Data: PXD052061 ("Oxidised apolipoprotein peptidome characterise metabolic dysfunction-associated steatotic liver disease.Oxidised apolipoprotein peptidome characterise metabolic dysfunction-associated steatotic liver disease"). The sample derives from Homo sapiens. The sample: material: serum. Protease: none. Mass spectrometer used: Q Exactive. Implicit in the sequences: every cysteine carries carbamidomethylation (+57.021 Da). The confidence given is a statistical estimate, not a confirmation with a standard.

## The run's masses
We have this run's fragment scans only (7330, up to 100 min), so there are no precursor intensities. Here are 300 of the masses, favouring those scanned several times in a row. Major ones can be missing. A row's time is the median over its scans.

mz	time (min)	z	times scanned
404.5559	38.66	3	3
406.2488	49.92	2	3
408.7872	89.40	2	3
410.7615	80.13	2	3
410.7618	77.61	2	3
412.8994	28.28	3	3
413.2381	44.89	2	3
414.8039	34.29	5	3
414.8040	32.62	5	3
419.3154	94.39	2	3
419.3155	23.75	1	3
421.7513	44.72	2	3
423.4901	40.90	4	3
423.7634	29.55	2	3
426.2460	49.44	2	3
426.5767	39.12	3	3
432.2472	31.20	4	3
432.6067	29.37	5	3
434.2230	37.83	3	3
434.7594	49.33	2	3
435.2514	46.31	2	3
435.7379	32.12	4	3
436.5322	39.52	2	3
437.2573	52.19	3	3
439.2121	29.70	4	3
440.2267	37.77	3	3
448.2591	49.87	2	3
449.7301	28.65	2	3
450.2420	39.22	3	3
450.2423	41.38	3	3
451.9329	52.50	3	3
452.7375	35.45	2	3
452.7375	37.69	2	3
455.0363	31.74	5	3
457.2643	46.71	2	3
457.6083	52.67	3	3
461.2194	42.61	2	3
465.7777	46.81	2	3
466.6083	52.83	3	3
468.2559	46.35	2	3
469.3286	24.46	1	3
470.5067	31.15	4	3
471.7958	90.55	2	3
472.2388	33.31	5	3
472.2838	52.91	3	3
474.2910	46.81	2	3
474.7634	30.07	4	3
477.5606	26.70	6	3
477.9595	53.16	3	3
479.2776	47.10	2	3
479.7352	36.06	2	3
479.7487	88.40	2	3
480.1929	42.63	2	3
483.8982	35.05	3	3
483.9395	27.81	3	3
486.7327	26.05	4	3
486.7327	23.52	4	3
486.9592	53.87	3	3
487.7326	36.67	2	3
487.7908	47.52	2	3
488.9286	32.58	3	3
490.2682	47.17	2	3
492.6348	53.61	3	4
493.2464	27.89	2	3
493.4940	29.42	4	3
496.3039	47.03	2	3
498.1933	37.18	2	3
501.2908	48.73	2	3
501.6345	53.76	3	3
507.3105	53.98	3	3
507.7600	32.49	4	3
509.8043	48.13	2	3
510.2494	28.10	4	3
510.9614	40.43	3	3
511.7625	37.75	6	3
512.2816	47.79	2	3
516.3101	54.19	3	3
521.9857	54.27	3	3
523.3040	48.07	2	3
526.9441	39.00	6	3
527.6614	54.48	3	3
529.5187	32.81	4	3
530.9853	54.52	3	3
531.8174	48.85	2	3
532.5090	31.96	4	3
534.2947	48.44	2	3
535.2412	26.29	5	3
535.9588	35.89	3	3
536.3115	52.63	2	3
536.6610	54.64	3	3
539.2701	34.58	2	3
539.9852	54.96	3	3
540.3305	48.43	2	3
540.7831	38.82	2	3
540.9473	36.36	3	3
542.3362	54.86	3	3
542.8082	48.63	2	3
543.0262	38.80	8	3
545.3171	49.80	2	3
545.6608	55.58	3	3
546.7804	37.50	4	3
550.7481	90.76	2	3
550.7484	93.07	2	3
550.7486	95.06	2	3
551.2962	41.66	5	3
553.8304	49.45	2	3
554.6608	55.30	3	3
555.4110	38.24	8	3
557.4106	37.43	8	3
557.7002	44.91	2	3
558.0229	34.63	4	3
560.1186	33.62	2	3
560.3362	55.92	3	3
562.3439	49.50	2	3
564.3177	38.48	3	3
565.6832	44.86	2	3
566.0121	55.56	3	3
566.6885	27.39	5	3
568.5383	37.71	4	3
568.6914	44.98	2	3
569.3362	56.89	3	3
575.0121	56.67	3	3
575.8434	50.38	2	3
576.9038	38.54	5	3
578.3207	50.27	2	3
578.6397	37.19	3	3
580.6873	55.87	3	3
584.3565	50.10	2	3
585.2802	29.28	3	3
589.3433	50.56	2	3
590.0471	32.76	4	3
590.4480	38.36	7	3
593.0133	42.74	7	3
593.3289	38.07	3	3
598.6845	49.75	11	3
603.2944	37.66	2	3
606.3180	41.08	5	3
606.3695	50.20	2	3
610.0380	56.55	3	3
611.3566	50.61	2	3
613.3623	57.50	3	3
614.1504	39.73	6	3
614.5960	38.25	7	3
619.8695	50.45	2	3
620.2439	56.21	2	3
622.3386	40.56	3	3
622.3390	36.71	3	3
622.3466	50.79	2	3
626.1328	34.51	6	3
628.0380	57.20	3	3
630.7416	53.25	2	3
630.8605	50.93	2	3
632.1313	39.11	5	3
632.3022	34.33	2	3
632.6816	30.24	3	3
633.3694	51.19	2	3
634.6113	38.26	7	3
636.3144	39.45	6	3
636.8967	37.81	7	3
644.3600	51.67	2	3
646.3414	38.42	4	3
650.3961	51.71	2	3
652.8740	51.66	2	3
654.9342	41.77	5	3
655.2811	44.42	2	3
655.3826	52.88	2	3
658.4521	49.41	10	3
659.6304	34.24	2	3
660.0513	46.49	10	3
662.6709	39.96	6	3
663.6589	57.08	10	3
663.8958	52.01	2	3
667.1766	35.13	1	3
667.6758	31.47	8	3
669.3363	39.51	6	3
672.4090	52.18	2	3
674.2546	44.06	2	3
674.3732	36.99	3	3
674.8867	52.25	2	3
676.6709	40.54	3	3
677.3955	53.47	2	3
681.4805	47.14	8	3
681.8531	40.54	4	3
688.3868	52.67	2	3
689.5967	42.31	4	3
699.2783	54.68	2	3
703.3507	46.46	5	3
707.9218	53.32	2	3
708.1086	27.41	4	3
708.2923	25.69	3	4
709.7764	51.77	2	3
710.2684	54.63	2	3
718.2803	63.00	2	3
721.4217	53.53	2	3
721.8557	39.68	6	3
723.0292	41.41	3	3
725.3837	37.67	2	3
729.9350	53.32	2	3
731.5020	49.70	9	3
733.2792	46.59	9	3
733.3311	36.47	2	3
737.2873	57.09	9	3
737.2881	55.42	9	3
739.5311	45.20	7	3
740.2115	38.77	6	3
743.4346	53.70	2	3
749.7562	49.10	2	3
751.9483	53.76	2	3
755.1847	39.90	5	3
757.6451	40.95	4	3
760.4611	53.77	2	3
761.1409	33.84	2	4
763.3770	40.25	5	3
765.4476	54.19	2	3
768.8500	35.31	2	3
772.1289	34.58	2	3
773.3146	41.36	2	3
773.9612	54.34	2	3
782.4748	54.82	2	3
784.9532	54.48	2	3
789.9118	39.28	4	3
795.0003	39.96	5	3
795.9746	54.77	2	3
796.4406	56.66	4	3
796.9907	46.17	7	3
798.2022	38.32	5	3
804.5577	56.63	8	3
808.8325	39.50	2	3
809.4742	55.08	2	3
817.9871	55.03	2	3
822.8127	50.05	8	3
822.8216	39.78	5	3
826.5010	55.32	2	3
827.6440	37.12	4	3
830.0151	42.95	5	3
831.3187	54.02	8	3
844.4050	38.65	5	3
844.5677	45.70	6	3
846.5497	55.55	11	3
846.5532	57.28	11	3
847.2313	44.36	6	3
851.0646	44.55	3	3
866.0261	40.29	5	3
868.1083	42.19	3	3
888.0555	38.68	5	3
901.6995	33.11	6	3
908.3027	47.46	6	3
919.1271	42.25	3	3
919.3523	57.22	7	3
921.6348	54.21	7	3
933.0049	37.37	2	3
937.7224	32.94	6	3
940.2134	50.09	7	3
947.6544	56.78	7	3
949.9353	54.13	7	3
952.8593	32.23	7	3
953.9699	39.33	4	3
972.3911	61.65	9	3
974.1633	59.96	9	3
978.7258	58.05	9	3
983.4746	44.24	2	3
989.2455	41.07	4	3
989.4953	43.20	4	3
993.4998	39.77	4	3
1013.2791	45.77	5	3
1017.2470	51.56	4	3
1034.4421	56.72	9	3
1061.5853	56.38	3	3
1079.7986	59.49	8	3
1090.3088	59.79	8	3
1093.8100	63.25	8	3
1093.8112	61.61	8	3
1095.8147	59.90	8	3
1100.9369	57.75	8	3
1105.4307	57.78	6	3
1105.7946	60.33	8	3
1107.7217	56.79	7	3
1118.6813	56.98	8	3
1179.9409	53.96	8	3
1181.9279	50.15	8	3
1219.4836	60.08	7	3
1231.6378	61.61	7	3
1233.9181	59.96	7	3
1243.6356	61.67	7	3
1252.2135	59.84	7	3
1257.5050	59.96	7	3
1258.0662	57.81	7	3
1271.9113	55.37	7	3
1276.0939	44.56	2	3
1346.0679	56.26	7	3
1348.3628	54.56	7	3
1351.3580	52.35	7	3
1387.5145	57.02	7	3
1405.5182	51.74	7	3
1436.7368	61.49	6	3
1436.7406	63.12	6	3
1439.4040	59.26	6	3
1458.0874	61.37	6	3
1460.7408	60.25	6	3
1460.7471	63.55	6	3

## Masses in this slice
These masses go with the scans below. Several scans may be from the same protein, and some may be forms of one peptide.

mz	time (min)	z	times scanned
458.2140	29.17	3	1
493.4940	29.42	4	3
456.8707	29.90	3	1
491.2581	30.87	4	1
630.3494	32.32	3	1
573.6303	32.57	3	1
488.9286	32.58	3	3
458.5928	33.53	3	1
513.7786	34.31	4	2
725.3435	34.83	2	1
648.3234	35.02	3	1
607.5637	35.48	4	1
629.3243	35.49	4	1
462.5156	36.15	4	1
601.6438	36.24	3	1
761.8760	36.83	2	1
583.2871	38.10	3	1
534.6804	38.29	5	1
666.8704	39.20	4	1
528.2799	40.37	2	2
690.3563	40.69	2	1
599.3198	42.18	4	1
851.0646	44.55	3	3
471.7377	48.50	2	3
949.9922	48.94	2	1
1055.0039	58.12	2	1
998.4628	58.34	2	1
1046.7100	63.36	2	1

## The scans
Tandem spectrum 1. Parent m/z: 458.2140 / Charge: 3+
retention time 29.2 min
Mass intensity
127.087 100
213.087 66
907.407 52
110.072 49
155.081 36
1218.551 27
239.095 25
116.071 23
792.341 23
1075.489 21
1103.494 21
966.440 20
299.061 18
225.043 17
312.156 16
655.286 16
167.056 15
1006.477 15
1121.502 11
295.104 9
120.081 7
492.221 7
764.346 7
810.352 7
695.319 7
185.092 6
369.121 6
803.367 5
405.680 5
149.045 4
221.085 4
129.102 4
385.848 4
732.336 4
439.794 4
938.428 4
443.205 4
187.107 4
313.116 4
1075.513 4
Annotated peaks: {"y1 +P": 116.07, "y6": 695.32, "y7 +D": 810.35, "y7^2": 405.68, "y8 +P": 907.41, "y9 +V": 1006.48, "y10 +D": 1121.50, "y11 +P": 1218.55, "b2 +GP": 155.08, "y7-H2O": 792.34, "y10-H2O": 1103.49, "a2": 127.09, "internal PD-CO": 185.09, "internal PD": 213.09, "internal PDV": 312.16, "internal HAAY": 443.21, "internal PDHAA": 492.22, "internal PDHAAY": 655.29, "imm H": 110.07}
Putative peptide: GPPDVPDHAAYHP (prob. 99%)
From: Inter-alpha-trypsin inhibitor heavy chain H4 (ITIH4, Q14624)

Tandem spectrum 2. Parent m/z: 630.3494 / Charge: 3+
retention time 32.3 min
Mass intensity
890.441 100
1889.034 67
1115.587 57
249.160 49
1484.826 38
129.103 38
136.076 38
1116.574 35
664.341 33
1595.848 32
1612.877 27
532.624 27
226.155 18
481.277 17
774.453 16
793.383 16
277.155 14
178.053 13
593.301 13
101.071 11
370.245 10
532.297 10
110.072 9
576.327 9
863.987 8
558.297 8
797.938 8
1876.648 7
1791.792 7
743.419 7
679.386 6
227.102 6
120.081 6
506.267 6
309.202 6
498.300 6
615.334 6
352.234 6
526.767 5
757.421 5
Annotated peaks: {"y4": 506.27, "y5 +S": 593.30, "y6 +A": 664.34, "y7 +E": 793.38, "y8 +P": 890.44, "y10 +PK": 1115.59, "y10^2": 558.30, "y14": 1484.83, "y15 +Q": 1612.88, "b2 +YL": 277.16, "b7": 774.45, "y15-NH3": 1595.85, "y15-H2O^2": 797.94, "b7-NH3": 757.42, "a2": 249.16, "precursor": 1889.03, "internal PK": 226.16, "internal PE": 227.10, "internal GAKI": 370.25, "imm Q": 101.07, "imm F": 120.08, "imm Y": 136.08}
Putative peptide: YLQGAKIPKPEASFSPR (prob. 99%)
From: Inter-alpha-trypsin inhibitor heavy chain H4 (ITIH4, Q14624)

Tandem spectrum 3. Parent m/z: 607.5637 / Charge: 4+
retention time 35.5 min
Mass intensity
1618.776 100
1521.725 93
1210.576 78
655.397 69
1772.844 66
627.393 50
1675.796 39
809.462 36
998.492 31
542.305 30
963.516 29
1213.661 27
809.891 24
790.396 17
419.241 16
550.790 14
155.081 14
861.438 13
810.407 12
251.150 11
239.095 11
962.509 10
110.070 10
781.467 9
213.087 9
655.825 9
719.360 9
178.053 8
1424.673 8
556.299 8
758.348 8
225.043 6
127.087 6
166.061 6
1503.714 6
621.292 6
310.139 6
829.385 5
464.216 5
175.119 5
Annotated peaks: {"y1 +R": 175.12, "y3 +PF": 419.24, "y4 +H": 556.30, "y5 +Y": 719.36, "y6 +A": 790.40, "y7 +A": 861.44, "y8 +H": 998.49, "y10 +PD": 1210.58, "y12 +DV": 1424.67, "y13 +P": 1521.73, "y14 +P": 1618.78, "y14^2": 809.89, "y15 +G": 1675.80, "y16 +P": 1772.84, "b5": 542.31, "b8 +LPG": 809.46, "y13-H2O": 1503.71, "b11-H2O^2": 550.79, "a8": 781.47, "internal PG-CO": 127.09, "internal PG": 155.08, "internal PD": 213.09, "internal PPD": 310.14, "internal PGPPD": 464.22, "internal PPDVPD": 621.29, "imm H": 110.07}
Putative peptide: SRQLGLPGPPDVPDHAAYHPFR (prob. 99%)
From: Inter-alpha-trypsin inhibitor heavy chain H4 (ITIH4, Q14624)

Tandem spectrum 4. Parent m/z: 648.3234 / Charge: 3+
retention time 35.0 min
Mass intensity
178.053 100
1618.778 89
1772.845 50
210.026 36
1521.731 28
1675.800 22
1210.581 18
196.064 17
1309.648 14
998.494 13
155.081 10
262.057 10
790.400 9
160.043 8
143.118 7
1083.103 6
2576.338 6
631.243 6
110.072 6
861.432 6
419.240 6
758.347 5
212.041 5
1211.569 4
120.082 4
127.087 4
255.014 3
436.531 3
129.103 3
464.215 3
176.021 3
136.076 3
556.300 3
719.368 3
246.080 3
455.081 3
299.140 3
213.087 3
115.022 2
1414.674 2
Compared with scan 3, this peptide measures about 484.28 Da lighter. Recurring here: that scan's y6, y7, y8, y10, y13, y14, y15 and y16.
Annotated peaks: {"y3 +PFR": 419.24, "y4 +H": 556.30, "y5 +Y": 719.37, "y6 +A": 790.40, "y7 +A": 861.43, "y8 +H": 998.49, "y10 +PD": 1210.58, "y11 +V": 1309.65, "y13 +PD": 1521.73, "y14 +P": 1618.78, "y15 +G": 1675.80, "y16 +P": 1772.85, "a2": 143.12, "internal PG-CO": 127.09, "internal PG": 155.08, "internal PD": 213.09, "internal PGPPD": 464.22, "imm H": 110.07, "imm F": 120.08, "imm Y": 136.08}
Putative peptide: GLPGPPDVPDHAAYHPFR (prob. 99%)
From: Inter-alpha-trypsin inhibitor heavy chain H4 (ITIH4, Q14624)

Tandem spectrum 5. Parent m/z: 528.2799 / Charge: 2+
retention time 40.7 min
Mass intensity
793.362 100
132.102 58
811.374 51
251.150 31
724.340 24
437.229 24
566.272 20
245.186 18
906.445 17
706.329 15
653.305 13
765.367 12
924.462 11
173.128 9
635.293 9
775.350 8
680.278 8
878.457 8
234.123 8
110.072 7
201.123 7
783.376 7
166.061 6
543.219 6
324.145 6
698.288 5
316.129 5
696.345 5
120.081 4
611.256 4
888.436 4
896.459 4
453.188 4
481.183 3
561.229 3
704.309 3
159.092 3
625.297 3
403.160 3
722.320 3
Annotated peaks: {"y1 +L": 132.10, "y2 +L": 245.19, "b2 +IH": 251.15, "b3 +W": 437.23, "b4 +E": 566.27, "b5 +S": 653.31, "b6 +A": 724.34, "b7 +S": 811.37, "b8 +L": 924.46, "b5-H2O": 635.29, "b6-H2O": 706.33, "b7-H2O": 793.36, "b8-H2O": 906.45, "a6": 696.35, "a7": 783.38, "a8": 896.46, "internal SL-CO": 173.13, "internal SL": 201.12, "internal WE": 316.13, "internal HW": 324.15, "internal WES": 403.16, "internal HWE": 453.19, "imm H": 110.07, "imm W": 159.09}
Putative peptide: IHWESASLL (prob. 98%)
From: Complement C3 (C3, P01024)

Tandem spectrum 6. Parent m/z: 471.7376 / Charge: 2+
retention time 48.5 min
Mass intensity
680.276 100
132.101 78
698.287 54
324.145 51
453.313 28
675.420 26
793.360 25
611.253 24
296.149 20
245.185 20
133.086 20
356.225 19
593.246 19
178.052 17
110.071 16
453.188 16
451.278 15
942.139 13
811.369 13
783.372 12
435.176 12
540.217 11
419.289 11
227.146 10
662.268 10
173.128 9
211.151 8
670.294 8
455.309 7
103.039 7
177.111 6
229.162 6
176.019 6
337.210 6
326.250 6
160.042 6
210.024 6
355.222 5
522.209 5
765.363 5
Against scan 5, the neutral mass is about 113.08 Da lighter. The peaks in common include that scan's y1 and y2. Shifted by that mass: scan 5's b3 to 324.15 (b2 here), b4 to 453.19 (b3 here), b5 to 540.22 (b4 here), b6 to 611.25 (b5 here), b7 to 698.29 (b6 here).
Annotated peaks: {"y1 +L": 132.10, "y2 +L": 245.19, "b2 +HW": 324.15, "b3 +E": 453.19, "b4 +S": 540.22, "b5 +A": 611.25, "b6 +S": 698.29, "b7 +L": 811.37, "b3-H2O": 435.18, "b4-H2O": 522.21, "b5-H2O": 593.25, "b6-H2O": 680.28, "b7-H2O": 793.36, "a2": 296.15, "a6": 670.29, "a7": 783.37, "imm H": 110.07}
Putative peptide: HWESASLL (prob. 95%)
From: Complement C3 (C3, P01024)

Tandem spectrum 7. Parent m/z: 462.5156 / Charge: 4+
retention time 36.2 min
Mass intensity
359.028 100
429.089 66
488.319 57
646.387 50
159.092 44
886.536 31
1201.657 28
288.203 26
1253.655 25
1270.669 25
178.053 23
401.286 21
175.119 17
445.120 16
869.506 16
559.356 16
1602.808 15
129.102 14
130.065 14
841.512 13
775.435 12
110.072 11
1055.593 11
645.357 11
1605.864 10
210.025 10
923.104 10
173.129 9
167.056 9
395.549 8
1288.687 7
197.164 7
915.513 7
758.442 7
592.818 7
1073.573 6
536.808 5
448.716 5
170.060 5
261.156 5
Annotated peaks: {"y1 +R": 175.12, "y2 +L": 288.20, "y3 +L": 401.29, "y4 +S": 488.32, "y5 +A": 559.36, "y6 +S": 646.39, "y7 +E": 775.44, "y13": 1605.86, "b7": 886.54, "b8^2 +W": 536.81, "b9 +E": 1201.66, "b10 +S": 1288.69, "b7-NH3": 869.51, "b8-NH3": 1055.59, "b9-NH3^2": 592.82, "b10-H2O": 1270.67, "imm H": 110.07, "imm W": 159.09}
Putative peptide: KITHRIHWESASLLR (prob. 99%)
From: Complement C3 (C3, P01024)

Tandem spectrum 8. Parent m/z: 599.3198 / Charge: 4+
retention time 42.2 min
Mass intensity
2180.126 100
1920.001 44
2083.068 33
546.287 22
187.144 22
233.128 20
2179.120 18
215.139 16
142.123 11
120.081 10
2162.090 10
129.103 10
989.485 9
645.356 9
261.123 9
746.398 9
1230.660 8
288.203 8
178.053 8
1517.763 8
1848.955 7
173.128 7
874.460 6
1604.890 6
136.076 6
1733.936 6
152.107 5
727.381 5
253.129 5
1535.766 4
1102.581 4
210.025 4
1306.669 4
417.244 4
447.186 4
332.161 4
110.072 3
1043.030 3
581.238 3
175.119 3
Annotated peaks: {"y1 +R": 175.12, "y2 +L": 288.20, "y3 +E": 417.24, "y5 +VE": 645.36, "y6 +T": 746.40, "y7 +Q": 874.46, "y8 +D": 989.49, "y9 +I": 1102.58, "y10 +K": 1230.66, "y13 +FKV": 1604.89, "y14 +E": 1733.94, "y16 +AD": 1920.00, "y17 +Y": 2083.07, "y18 +P": 2180.13, "y18^3": 727.38, "b2 +LT": 215.14, "b5 +PYA": 546.29, "b16": 1848.96, "y18-H2O": 2162.09, "a2": 187.14, "internal PY-CO": 233.13, "internal PY": 261.12, "internal PYA": 332.16, "internal PYAD": 447.19, "imm F": 120.08, "imm Y": 136.08}
Putative peptide: LTPYADEFKVKIDQTVEELR (prob. 99%)
From: Apolipoprotein A-IV (APOA4, P06727)

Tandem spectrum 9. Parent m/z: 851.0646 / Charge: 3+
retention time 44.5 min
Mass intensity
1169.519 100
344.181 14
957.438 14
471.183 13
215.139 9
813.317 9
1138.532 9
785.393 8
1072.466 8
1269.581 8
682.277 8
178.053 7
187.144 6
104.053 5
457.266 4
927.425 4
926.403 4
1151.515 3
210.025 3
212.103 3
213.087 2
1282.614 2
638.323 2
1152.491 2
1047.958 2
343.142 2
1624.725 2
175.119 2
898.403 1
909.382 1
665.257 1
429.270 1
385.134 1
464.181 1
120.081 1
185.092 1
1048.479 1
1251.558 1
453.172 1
Annotated peaks: {"y1 +R": 175.12, "y5": 638.32, "y6 +F": 785.39, "y8 +GD": 957.44, "y9 +D": 1072.47, "y10 +P": 1169.52, "y11 +I": 1282.61, "y14 +PNM": 1624.73, "y19^2": 1047.96, "b2 +TL": 215.14, "b3 +E": 344.18, "b4 +I": 457.27, "b11": 1138.53, "b12 +M": 1269.58, "y10-H2O": 1151.52, "y10-NH3": 1152.49, "b12-H2O": 1251.56, "a2": 187.14, "a4": 429.27, "internal DP-CO": 185.09, "internal PN": 212.10, "internal DP": 213.09, "internal PNM": 343.14, "internal PDGD": 385.13, "internal PGNSD": 471.18, "imm M": 104.05, "imm F": 120.08}
Putative peptide: TLEIPGNSDPNMIPDGDFNSYVR (prob. 99%)
From: Complement C4-A (C4A, P0C0L4) (or a close relative)

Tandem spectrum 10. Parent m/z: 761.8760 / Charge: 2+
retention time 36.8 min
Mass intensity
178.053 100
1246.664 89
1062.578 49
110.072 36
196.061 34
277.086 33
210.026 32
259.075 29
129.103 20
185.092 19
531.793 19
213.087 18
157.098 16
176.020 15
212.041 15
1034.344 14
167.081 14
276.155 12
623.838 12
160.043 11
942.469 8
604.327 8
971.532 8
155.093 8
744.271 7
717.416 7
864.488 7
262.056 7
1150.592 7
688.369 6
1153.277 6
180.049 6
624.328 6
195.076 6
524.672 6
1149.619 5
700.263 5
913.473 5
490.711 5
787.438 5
Annotated peaks: {"y2 +KE": 276.16, "y5 +TQV": 604.33, "y6 +L": 717.42, "y7 +F": 864.49, "y9 +PT": 1062.58, "y9^2": 531.79, "y10 +S": 1149.62, "y11 +P": 1246.66, "y11^2": 623.84, "b2 +EM[Oxidation]": 277.09, "b2-CH4SO": 213.09, "b2-H2O": 259.08, "internal PTFLTQ": 688.37}
Putative peptide: EM[Oxidation]PSPTFLTQVKE (prob. 99%)
From: Apolipoprotein C-II (APOC2, P02655)

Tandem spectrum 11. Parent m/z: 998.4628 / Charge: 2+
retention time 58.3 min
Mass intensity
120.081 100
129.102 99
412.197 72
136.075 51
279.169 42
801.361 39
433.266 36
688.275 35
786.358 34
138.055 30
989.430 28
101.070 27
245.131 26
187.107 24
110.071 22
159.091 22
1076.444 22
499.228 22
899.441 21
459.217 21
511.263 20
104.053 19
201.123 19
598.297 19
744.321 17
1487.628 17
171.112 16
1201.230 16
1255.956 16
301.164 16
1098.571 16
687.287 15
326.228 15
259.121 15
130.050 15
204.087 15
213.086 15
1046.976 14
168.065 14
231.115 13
Annotated peaks: {"y2 +LF": 279.17, "b7": 688.28, "b8 +I": 801.36, "b10 +GM": 989.43, "b11 +S": 1076.44, "b14 +PWQ": 1487.63, "a2": 201.12, "internal PWQ": 412.20, "internal SPWQ": 499.23, "internal PWQV": 511.26, "imm Q": 101.07, "imm M": 104.05, "imm F": 120.08, "imm W": 159.09}
Putative peptide: VEGSDAEIGMSPWQVMLF (prob. 90%)
From: Prothrombin (F2, P00734)

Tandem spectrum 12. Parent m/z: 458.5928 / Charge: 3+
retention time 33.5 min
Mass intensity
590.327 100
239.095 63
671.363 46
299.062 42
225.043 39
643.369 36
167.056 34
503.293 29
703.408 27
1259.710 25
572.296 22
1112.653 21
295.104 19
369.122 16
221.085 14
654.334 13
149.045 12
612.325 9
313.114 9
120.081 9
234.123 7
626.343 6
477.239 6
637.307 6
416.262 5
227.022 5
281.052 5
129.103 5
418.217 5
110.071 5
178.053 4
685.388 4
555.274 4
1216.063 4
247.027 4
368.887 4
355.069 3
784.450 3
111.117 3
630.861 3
Annotated peaks: {"y3 +RQL": 416.26, "y4 +S": 503.29, "y5 +S": 590.33, "y6 +L": 703.41, "y10": 1112.65, "y11 +F": 1259.71, "b3 +NFR": 418.22, "b5 +PG": 572.30, "b6 +V": 671.36, "b7 +L": 784.45, "b5-NH3": 555.27, "b6-NH3": 654.33, "a2": 234.12, "a6": 643.37, "imm F": 120.08}
Putative peptide: NFRPGVLSSRQL (prob. 99%)
From: Inter-alpha-trypsin inhibitor heavy chain H4 (ITIH4, Q14624)

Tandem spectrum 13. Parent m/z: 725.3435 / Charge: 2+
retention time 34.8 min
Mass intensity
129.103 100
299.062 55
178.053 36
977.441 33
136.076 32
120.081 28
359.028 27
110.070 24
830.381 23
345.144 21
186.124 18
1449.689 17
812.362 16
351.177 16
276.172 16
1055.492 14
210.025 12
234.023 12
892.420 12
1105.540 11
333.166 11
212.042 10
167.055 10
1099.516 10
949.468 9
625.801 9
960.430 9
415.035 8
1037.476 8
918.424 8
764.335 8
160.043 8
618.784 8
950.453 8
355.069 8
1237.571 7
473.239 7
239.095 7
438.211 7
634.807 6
Annotated peaks: {"y2 +YY": 345.14, "y3 +K": 473.24, "y9": 1099.52, "y10^2 +H": 618.78, "b3 +NVH": 351.18, "b4 +S": 438.21, "b8": 830.38, "b9 +F": 977.44, "b10 +K": 1105.54, "b11^2 +Y": 634.81, "b3-H2O": 333.17, "b8-H2O": 812.36, "b9-NH3": 960.43, "b11-H2O^2": 625.80, "a2": 186.12, "internal FK": 276.17, "imm H": 110.07, "imm F": 120.08, "imm Y": 136.08}
Putative peptide: NVHSGSTFFKYY (prob. 99%)
From: Inter-alpha-trypsin inhibitor heavy chain H4 (ITIH4, Q14624)

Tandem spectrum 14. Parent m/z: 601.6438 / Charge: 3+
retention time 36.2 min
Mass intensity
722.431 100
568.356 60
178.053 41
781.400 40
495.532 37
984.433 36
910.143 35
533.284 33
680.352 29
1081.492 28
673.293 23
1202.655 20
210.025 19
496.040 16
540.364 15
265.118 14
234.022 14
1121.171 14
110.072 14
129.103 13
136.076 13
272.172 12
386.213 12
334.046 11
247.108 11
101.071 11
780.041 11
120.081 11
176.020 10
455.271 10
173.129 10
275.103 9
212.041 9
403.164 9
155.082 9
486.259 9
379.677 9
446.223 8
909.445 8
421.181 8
Annotated peaks: {"y6": 673.29, "y9 +PDV": 984.43, "y10 +P": 1081.49, "b4": 455.27, "b5 +L": 568.36, "b7 +PG": 722.43, "a5": 540.36, "internal PDHA": 421.18, "imm Q": 101.07, "imm H": 110.07, "imm Y": 136.08}
Putative peptide: RQLGLPGPPDVPDHAAY (prob. 90%)
From: Inter-alpha-trypsin inhibitor heavy chain H4 (ITIH4, Q14624)

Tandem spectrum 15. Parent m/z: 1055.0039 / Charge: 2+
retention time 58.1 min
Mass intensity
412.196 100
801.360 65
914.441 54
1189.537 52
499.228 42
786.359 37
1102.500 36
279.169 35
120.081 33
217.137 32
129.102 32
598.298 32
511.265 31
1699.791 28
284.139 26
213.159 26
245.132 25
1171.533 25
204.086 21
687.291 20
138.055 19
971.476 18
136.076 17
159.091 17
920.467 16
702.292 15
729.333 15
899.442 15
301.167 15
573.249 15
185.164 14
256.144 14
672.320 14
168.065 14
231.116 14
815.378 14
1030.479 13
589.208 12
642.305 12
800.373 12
Compared with scan 11, this peptide measures about 113.08 Da heavier. Recurring here: that scan's y2. Shifted by that mass: that scan's b7 to 801.36 (b8 here), b8 to 914.44 (b9 here), b10 to 1102.50 (b11 here), b11 to 1189.54 (b12 here).
Annotated peaks: {"y2 +LF": 279.17, "y7": 920.47, "b2 +IV": 213.16, "b7": 672.32, "b8 +E": 801.36, "b9 +I": 914.44, "b11 +GM": 1102.50, "b12 +S": 1189.54, "b16": 1699.79, "b12-H2O": 1171.53, "a2": 185.16, "internal ML-CO": 217.14, "internal VM": 231.12, "internal ML": 245.13, "internal PW-CO": 256.14, "internal PW": 284.14, "internal PWQ": 412.20, "internal SPWQ": 499.23, "internal PWQV": 511.27, "internal PWQVM": 642.31, "imm F": 120.08, "imm W": 159.09}
Putative peptide: IVEGSDAEIGMSPWQVMLF (prob. 99%)
From: Prothrombin (F2, P00734)

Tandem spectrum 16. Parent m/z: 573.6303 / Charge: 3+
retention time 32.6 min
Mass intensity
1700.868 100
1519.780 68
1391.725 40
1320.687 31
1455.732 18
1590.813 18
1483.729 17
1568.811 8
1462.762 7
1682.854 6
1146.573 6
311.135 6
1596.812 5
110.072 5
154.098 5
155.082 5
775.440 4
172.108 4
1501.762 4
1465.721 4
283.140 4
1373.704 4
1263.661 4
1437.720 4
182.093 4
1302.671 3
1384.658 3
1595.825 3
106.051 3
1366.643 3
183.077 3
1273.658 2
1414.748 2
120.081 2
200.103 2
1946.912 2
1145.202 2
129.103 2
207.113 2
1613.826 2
Annotated peaks: {"y1 +S": 106.05, "y7": 775.44, "y11": 1263.66, "y12 +G": 1320.69, "y13 +A": 1391.73, "y14 +A": 1462.76, "y15 +G": 1519.78, "y16 +A": 1590.81, "b2 +QA": 200.10, "b16": 1613.83, "y12-H2O": 1302.67, "y13-H2O": 1373.70, "y15-H2O": 1501.76, "b2-H2O": 182.09, "b2-NH3": 183.08, "b4-NH3": 311.14, "b14-NH3": 1384.66, "b15-NH3": 1483.73, "b16-H2O": 1595.83, "b16-NH3": 1596.81, "a2": 172.11, "internal PG": 155.08, "imm F": 120.08}
Putative peptide: QAGAAGSRMNFRPGVLS (prob. 99%)
From: Inter-alpha-trypsin inhibitor heavy chain H4 (ITIH4, Q14624)

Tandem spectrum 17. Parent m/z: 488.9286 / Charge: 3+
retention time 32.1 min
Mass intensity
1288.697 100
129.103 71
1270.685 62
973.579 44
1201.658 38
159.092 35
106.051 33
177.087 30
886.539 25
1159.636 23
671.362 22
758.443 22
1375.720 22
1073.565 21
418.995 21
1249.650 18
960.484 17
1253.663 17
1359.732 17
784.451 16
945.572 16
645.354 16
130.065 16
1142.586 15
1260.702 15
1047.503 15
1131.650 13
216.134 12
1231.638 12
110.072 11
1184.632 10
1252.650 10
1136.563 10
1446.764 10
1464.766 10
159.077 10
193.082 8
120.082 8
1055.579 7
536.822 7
Against scan 7, this peptide measures about 382.27 Da lighter. Shared peaks include that scan's b7, b9 and b10. Moved by the same mass: that scan's y4 to 106.05 (y1 here), y5 to 177.09 (y2 here).
Annotated peaks: {"y1 +S": 106.05, "y2 +A": 177.09, "b7": 886.54, "b9 +WE": 1201.66, "b10 +S": 1288.70, "b11 +A": 1359.73, "y2-H2O": 159.08, "b9-NH3": 1184.63, "b10-H2O": 1270.69, "b11-H2O^2": 671.36, "a10": 1260.70, "precursor": 1464.77, "imm H": 110.07, "imm W": 159.09}
Putative peptide: KITHRIHWESAS (prob. 85%)
From: Complement C3 (C3, P01024)

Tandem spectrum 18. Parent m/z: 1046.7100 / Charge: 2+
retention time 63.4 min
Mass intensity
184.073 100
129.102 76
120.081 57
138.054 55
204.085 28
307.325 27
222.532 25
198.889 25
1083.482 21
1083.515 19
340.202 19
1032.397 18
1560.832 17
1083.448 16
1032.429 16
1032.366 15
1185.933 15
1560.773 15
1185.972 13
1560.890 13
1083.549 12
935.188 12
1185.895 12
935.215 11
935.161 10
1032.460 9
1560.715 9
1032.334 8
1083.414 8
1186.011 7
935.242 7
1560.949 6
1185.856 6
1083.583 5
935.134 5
Annotated peaks: {"imm F": 120.08}
Putative peptide: KLSVLLPLIFTILLLLLVA (prob. 60%)
From: CMRF35-like molecule 1 (CD300LF, Q8TDQ1), if the peptide is right

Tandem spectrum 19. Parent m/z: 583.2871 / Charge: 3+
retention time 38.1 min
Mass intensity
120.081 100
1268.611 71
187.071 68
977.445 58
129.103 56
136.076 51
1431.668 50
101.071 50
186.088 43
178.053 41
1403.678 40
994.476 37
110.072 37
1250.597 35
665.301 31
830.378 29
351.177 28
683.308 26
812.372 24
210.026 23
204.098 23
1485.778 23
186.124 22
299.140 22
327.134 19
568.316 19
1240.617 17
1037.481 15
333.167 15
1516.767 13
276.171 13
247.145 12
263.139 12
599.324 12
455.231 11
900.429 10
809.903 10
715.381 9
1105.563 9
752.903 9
Relative to scan 13, this peptide measures about 298.17 Da heavier. Recurring here: scan 13's b3, b8 and b9.
Annotated peaks: {"y2 +QG": 204.10, "b3 +NVH": 351.18, "b7": 683.31, "b8 +F": 830.38, "b9 +F": 977.45, "b11 +KY": 1268.61, "b12 +Y": 1431.67, "y2-H2O": 186.09, "y2-NH3": 187.07, "b3-H2O": 333.17, "b7-H2O": 665.30, "b8-H2O": 812.37, "b11-H2O": 1250.60, "a2": 186.12, "a11": 1240.62, "a12": 1403.68, "internal FK": 276.17, "internal YY-CO": 299.14, "internal YY": 327.13, "internal KYY": 455.23, "internal KYYL": 568.32, "imm Q": 101.07, "imm H": 110.07, "imm F": 120.08, "imm Y": 136.08}
Putative peptide: NVHSGSTFFKYYLQG (prob. 99%)
From: Inter-alpha-trypsin inhibitor heavy chain H4 (ITIH4, Q14624)

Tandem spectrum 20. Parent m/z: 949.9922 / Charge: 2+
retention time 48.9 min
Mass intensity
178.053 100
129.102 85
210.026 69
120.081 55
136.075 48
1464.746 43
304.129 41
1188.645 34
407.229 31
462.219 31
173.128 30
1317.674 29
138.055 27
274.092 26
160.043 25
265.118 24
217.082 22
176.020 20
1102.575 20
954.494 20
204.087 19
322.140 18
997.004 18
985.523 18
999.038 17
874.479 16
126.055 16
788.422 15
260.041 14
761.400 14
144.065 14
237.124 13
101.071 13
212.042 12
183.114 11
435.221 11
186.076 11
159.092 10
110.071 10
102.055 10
Annotated peaks: {"y4": 462.22, "y7 +SVL": 761.40, "y8 +L": 874.48, "y12": 1317.67, "y13 +F": 1464.75, "b2 +YT": 265.12, "b3 +G": 322.14, "b4 +I": 435.22, "b3-H2O": 304.13, "a2": 237.12, "a4": 407.23, "imm Q": 101.07, "imm E": 102.06, "imm F": 120.08, "imm Y": 136.08}
Putative peptide: YTGIFTDQVLSVLKGEE (prob. 90%)
From: Apolipoprotein C-II (APOC2, P02655)

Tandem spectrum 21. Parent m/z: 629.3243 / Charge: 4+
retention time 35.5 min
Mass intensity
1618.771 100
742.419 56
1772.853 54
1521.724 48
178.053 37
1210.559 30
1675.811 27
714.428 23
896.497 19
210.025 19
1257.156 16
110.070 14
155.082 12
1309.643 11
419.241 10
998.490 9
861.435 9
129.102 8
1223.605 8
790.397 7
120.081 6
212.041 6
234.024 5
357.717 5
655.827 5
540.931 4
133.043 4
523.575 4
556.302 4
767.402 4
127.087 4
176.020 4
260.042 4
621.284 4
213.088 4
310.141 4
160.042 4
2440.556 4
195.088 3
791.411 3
Against scan 3, this peptide measures about 87.04 Da heavier. Recurring here: that scan's y6, y7, y8, y10, y13, y14, y15 and y16. Moved by the same mass: scan 3's b8 to 896.50 (b9 here).
Annotated peaks: {"y3 +PFR": 419.24, "y4 +H": 556.30, "y6 +AY": 790.40, "y7 +A": 861.44, "y8 +H": 998.49, "y10 +PD": 1210.56, "y11 +V": 1309.64, "y13 +PD": 1521.72, "y14 +P": 1618.77, "y15 +G": 1675.81, "y16 +P": 1772.85, "b7": 742.42, "b9 +PG": 896.50, "a7": 714.43, "internal PG-CO": 127.09, "internal PG": 155.08, "internal PD": 213.09, "internal PPD": 310.14, "internal PPDVPD": 621.28, "imm H": 110.07, "imm F": 120.08}
Putative peptide: SSRQLGLPGPPDVPDHAAYHPFR (prob. 99%)
From: Inter-alpha-trypsin inhibitor heavy chain H4 (ITIH4, Q14624)

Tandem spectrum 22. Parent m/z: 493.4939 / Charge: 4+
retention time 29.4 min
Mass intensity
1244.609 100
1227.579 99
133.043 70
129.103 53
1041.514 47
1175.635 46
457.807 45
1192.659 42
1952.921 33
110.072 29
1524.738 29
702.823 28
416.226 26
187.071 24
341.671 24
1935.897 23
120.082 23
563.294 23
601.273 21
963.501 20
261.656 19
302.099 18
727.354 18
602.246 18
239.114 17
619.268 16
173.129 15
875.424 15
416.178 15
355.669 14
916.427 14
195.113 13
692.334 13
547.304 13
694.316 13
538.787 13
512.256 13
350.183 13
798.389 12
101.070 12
Annotated peaks: {"y6": 619.27, "y11": 1244.61, "y12^2 +C": 702.82, "b6": 727.35, "b9^2 +PRL": 547.30, "b10 +V": 1192.66, "b13 +CGD": 1524.74, "y2-NH3": 187.07, "y3-NH3": 302.10, "y6-NH3": 602.25, "y11-NH3": 1227.58, "y12-NH3^2": 694.32, "b3-NH3": 350.18, "b6-NH3^2": 355.67, "b9-NH3^2": 538.79, "b10-NH3": 1175.64, "b15-H2O^2": 875.42, "internal TH": 239.11, "internal GDKD": 416.18, "imm Q": 101.07, "imm H": 110.07, "imm C(cam)": 133.04}
Putative peptide: KTHSLCPRLVCGDKDQG (prob. 90%)
From: Apolipoprotein C-IV (APOC4, P55056)

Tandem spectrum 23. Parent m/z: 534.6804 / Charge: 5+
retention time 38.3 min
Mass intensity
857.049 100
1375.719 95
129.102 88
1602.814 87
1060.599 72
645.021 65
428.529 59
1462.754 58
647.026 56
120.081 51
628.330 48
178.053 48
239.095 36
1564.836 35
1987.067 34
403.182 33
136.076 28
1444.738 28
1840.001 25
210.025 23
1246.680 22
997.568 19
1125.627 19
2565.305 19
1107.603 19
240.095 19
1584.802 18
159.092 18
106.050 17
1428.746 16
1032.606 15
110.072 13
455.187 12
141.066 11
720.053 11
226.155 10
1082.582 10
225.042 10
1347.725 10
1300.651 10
Annotated peaks: {"y1 +S": 106.05, "y4 +PEA": 403.18, "y6 +PK": 628.33, "y10": 997.57, "y11 +Q": 1125.63, "y14 +YYL": 1564.84, "y16 +FK": 1840.00, "y17 +F": 1987.07, "imm H": 110.07, "imm F": 120.08, "imm Y": 136.08}
Putative peptide: NVHSGSTFFKYYLQGAKIPKPEAS (prob. 90%)
From: Inter-alpha-trypsin inhibitor heavy chain H4 (ITIH4, Q14624)

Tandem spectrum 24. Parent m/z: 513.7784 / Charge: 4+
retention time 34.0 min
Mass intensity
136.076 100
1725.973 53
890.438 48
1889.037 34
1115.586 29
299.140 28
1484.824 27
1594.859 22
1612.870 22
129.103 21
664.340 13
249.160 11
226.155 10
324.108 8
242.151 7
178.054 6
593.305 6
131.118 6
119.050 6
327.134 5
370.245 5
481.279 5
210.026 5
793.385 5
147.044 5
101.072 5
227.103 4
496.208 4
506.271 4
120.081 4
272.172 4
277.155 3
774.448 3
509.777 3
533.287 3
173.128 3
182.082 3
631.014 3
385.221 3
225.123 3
Relative to scan 2, this peptide measures about 163.06 Da heavier. Recurring here: scan 2's y4, y5, y6, y7, y8, y10, y14 and y15.
Annotated peaks: {"y2 +PR": 272.17, "y4 +FS": 506.27, "y5 +S": 593.31, "y6 +A": 664.34, "y7 +E": 793.39, "y8 +P": 890.44, "y10 +PK": 1115.59, "y14": 1484.82, "y15 +Q": 1612.87, "y16 +L": 1725.97, "y17 +Y": 1889.04, "b2 +YY": 327.13, "y15-H2O": 1594.86, "a2": 299.14, "internal PK": 226.16, "internal PE": 227.10, "internal LQ": 242.15, "internal YL-CO": 249.16, "internal YL": 277.16, "internal GAKI": 370.25, "internal QGAK": 385.22, "imm Q": 101.07, "imm F": 120.08, "imm Y": 136.08}
Putative peptide: YYLQGAKIPKPEASFSPR (prob. 99%)
From: Inter-alpha-trypsin inhibitor heavy chain H4 (ITIH4, Q14624)

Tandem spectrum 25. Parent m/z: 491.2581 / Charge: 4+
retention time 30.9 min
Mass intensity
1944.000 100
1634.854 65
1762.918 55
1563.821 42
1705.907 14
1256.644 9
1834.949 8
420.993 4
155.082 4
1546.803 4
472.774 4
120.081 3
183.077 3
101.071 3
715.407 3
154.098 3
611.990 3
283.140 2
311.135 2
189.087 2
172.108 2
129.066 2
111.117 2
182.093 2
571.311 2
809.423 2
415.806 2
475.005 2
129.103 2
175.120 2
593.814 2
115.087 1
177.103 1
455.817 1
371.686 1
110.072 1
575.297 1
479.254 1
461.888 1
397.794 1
Against scan 16, the neutral mass is about 243.13 Da heavier. Shifted by that mass: that scan's y12 to 1563.82 (y14 here), y13 to 1634.85 (y15 here), y14 to 1705.91 (y16 here), y15 to 1762.92 (y17 here).
Annotated peaks: {"y1 +R": 175.12, "y7": 715.41, "y14": 1563.82, "y15 +A": 1634.85, "y16 +A": 1705.91, "y17 +G": 1762.92, "y18^3 +A": 611.99, "y14-NH3": 1546.80, "y15-NH3^2": 809.42, "b2-H2O": 182.09, "b2-NH3": 183.08, "b4-NH3": 311.14, "a1": 101.07, "a2": 172.11, "internal AG": 129.07, "internal PG": 155.08, "imm F": 120.08}
Putative peptide: QAGAAGSRMNFRPGVLSSR (prob. 90%)
From: Inter-alpha-trypsin inhibitor heavy chain H4 (ITIH4, Q14624)

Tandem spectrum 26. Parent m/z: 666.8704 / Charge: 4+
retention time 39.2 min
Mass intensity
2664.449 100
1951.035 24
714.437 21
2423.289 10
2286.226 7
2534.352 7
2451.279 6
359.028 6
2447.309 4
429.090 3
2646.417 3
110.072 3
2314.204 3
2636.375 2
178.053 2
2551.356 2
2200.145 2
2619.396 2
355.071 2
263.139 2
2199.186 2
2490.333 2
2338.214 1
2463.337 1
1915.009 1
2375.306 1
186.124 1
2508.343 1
Annotated peaks: {"y6": 714.44, "y23": 2551.36, "b18": 1951.04, "b23": 2490.33, "y21-H2O": 2375.31, "y22-NH3": 2447.31, "y23-NH3": 2534.35, "precursor": 2664.45}
Putative peptide: ISASAEELRQRLAPLAEDVRGNLR (prob. 60%)
From: Apolipoprotein A-IV (APOA4, P06727), if the peptide is right

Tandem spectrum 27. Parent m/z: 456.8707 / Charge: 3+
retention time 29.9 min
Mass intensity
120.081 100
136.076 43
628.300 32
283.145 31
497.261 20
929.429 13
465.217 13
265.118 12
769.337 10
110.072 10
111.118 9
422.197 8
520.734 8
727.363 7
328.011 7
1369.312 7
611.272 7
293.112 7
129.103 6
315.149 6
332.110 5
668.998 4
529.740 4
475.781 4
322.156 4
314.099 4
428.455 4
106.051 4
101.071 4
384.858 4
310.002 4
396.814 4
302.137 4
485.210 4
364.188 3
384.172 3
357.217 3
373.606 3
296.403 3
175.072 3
Annotated peaks: {"y5": 497.26, "y6 +M": 628.30, "y7 +V": 727.36, "y7^2": 364.19, "y9 +SD": 929.43, "y9^2": 465.22, "y10^2 +E": 529.74, "y11^2 +Y": 611.27, "y10-H2O^2": 520.73, "a2": 283.15, "internal YE-CO": 265.12, "internal YE": 293.11, "internal SDV": 302.14, "internal ESD-H2O": 314.10, "internal ESD": 332.11, "imm H": 110.07, "imm F": 120.08, "imm Y": 136.08}
Putative peptide: FYESDVMGRGHA (prob. 99%)
From: Alpha-2-macroglobulin (A2M, P01023)

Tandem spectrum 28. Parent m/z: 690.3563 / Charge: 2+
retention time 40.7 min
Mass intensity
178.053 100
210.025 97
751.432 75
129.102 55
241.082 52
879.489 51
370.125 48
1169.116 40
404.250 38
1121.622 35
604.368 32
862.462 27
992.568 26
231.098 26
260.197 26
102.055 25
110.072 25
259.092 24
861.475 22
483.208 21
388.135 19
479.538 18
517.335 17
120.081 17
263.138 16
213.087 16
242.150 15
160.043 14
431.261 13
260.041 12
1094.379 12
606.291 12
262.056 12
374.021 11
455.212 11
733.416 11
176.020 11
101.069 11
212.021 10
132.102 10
Annotated peaks: {"y1 +I": 132.10, "y2 +K": 260.20, "y4 +GS": 404.25, "y5 +L": 517.34, "y6 +S": 604.37, "y7 +F": 751.43, "y8 +Q": 879.49, "y9 +L": 992.57, "y10 +E": 1121.62, "b2 +EE": 259.09, "b3 +E": 388.14, "y7-H2O": 733.42, "y8-H2O": 861.48, "y8-NH3": 862.46, "b2-H2O": 241.08, "b3-H2O": 370.13, "b4-H2O": 483.21, "a1": 102.06, "a2": 231.10, "internal LQ": 242.15, "imm Q": 101.07, "imm F": 120.08}
Putative peptide: EEELQFSLGSKI (prob. 99%)
From: Complement C4-A (C4A, P0C0L4) (or a close relative)

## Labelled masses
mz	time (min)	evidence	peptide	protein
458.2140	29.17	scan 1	GPPDVPDHAAYHP	ITIH4
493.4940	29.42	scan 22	KTHSLCPRLVCGDKDQG	APOC4
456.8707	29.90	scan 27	FYESDVMGRGHA	A2M
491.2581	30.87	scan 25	QAGAAGSRMNFRPGVLSSR	ITIH4
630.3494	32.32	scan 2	YLQGAKIPKPEASFSPR	ITIH4
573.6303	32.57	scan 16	QAGAAGSRMNFRPGVLS	ITIH4
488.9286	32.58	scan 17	KITHRIHWESAS	C3
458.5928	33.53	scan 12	NFRPGVLSSRQL	ITIH4
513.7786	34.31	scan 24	YYLQGAKIPKPEASFSPR	ITIH4
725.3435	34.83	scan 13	NVHSGSTFFKYY	ITIH4
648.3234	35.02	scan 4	GLPGPPDVPDHAAYHPFR	ITIH4
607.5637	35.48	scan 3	SRQLGLPGPPDVPDHAAYHPFR	ITIH4
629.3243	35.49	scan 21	SSRQLGLPGPPDVPDHAAYHPFR	ITIH4
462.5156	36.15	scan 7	KITHRIHWESASLLR	C3
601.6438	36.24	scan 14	RQLGLPGPPDVPDHAAY	ITIH4
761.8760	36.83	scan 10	EM[Oxidation]PSPTFLTQVKE	APOC2
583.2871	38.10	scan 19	NVHSGSTFFKYYLQG	ITIH4
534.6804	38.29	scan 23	NVHSGSTFFKYYLQGAKIPKPEAS	ITIH4
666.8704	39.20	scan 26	ISASAEELRQRLAPLAEDVRGNLR (uncertain)	APOA4, if the peptide is right
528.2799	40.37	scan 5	IHWESASLL	C3
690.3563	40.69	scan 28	EEELQFSLGSKI	C4A (or a close relative)
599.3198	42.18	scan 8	LTPYADEFKVKIDQTVEELR	APOA4
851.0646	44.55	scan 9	TLEIPGNSDPNMIPDGDFNSYVR	C4A (or a close relative)
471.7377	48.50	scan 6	HWESASLL	C3
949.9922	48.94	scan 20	YTGIFTDQVLSVLKGEE	APOC2
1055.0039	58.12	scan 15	IVEGSDAEIGMSPWQVMLF	F2
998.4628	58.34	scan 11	VEGSDAEIGMSPWQVMLF	F2
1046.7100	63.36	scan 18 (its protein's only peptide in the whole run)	KLSVLLPLIFTILLLLLVA (uncertain)	CD300LF, if the peptide is right (rests on one peptide)

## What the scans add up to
- Scans 1, 2, 3, 4, 12, 13, 14, 16, 19, 21, 23, 24 and 25: 13 peptides of Inter-alpha-trypsin inhibitor heavy chain H4 (ITIH4, Q14624). These scans cover residues 617-644 and 650-688 of its 930 residues.
- Scans 5, 6, 7 and 17: 4 peptides of Complement C3 (C3, P01024). These scans cover residues 1306-1320 of its 1663 residues.
- Scans 9 and 28: 2 peptides of Complement C4-A (C4A, P0C0L4). These scans cover residues 957-979 and 1355-1366 of its 1744 residues. Each could also come from a close relative.
- Scans 10 and 20: 2 peptides of Apolipoprotein C-II (APOC2, P02655). These scans cover residues 30-42 and 85-101 of its 101 residues.
- Scans 11 and 15: 2 peptides of Prothrombin (F2, P00734). These scans cover residues 364-382 of its 622 residues.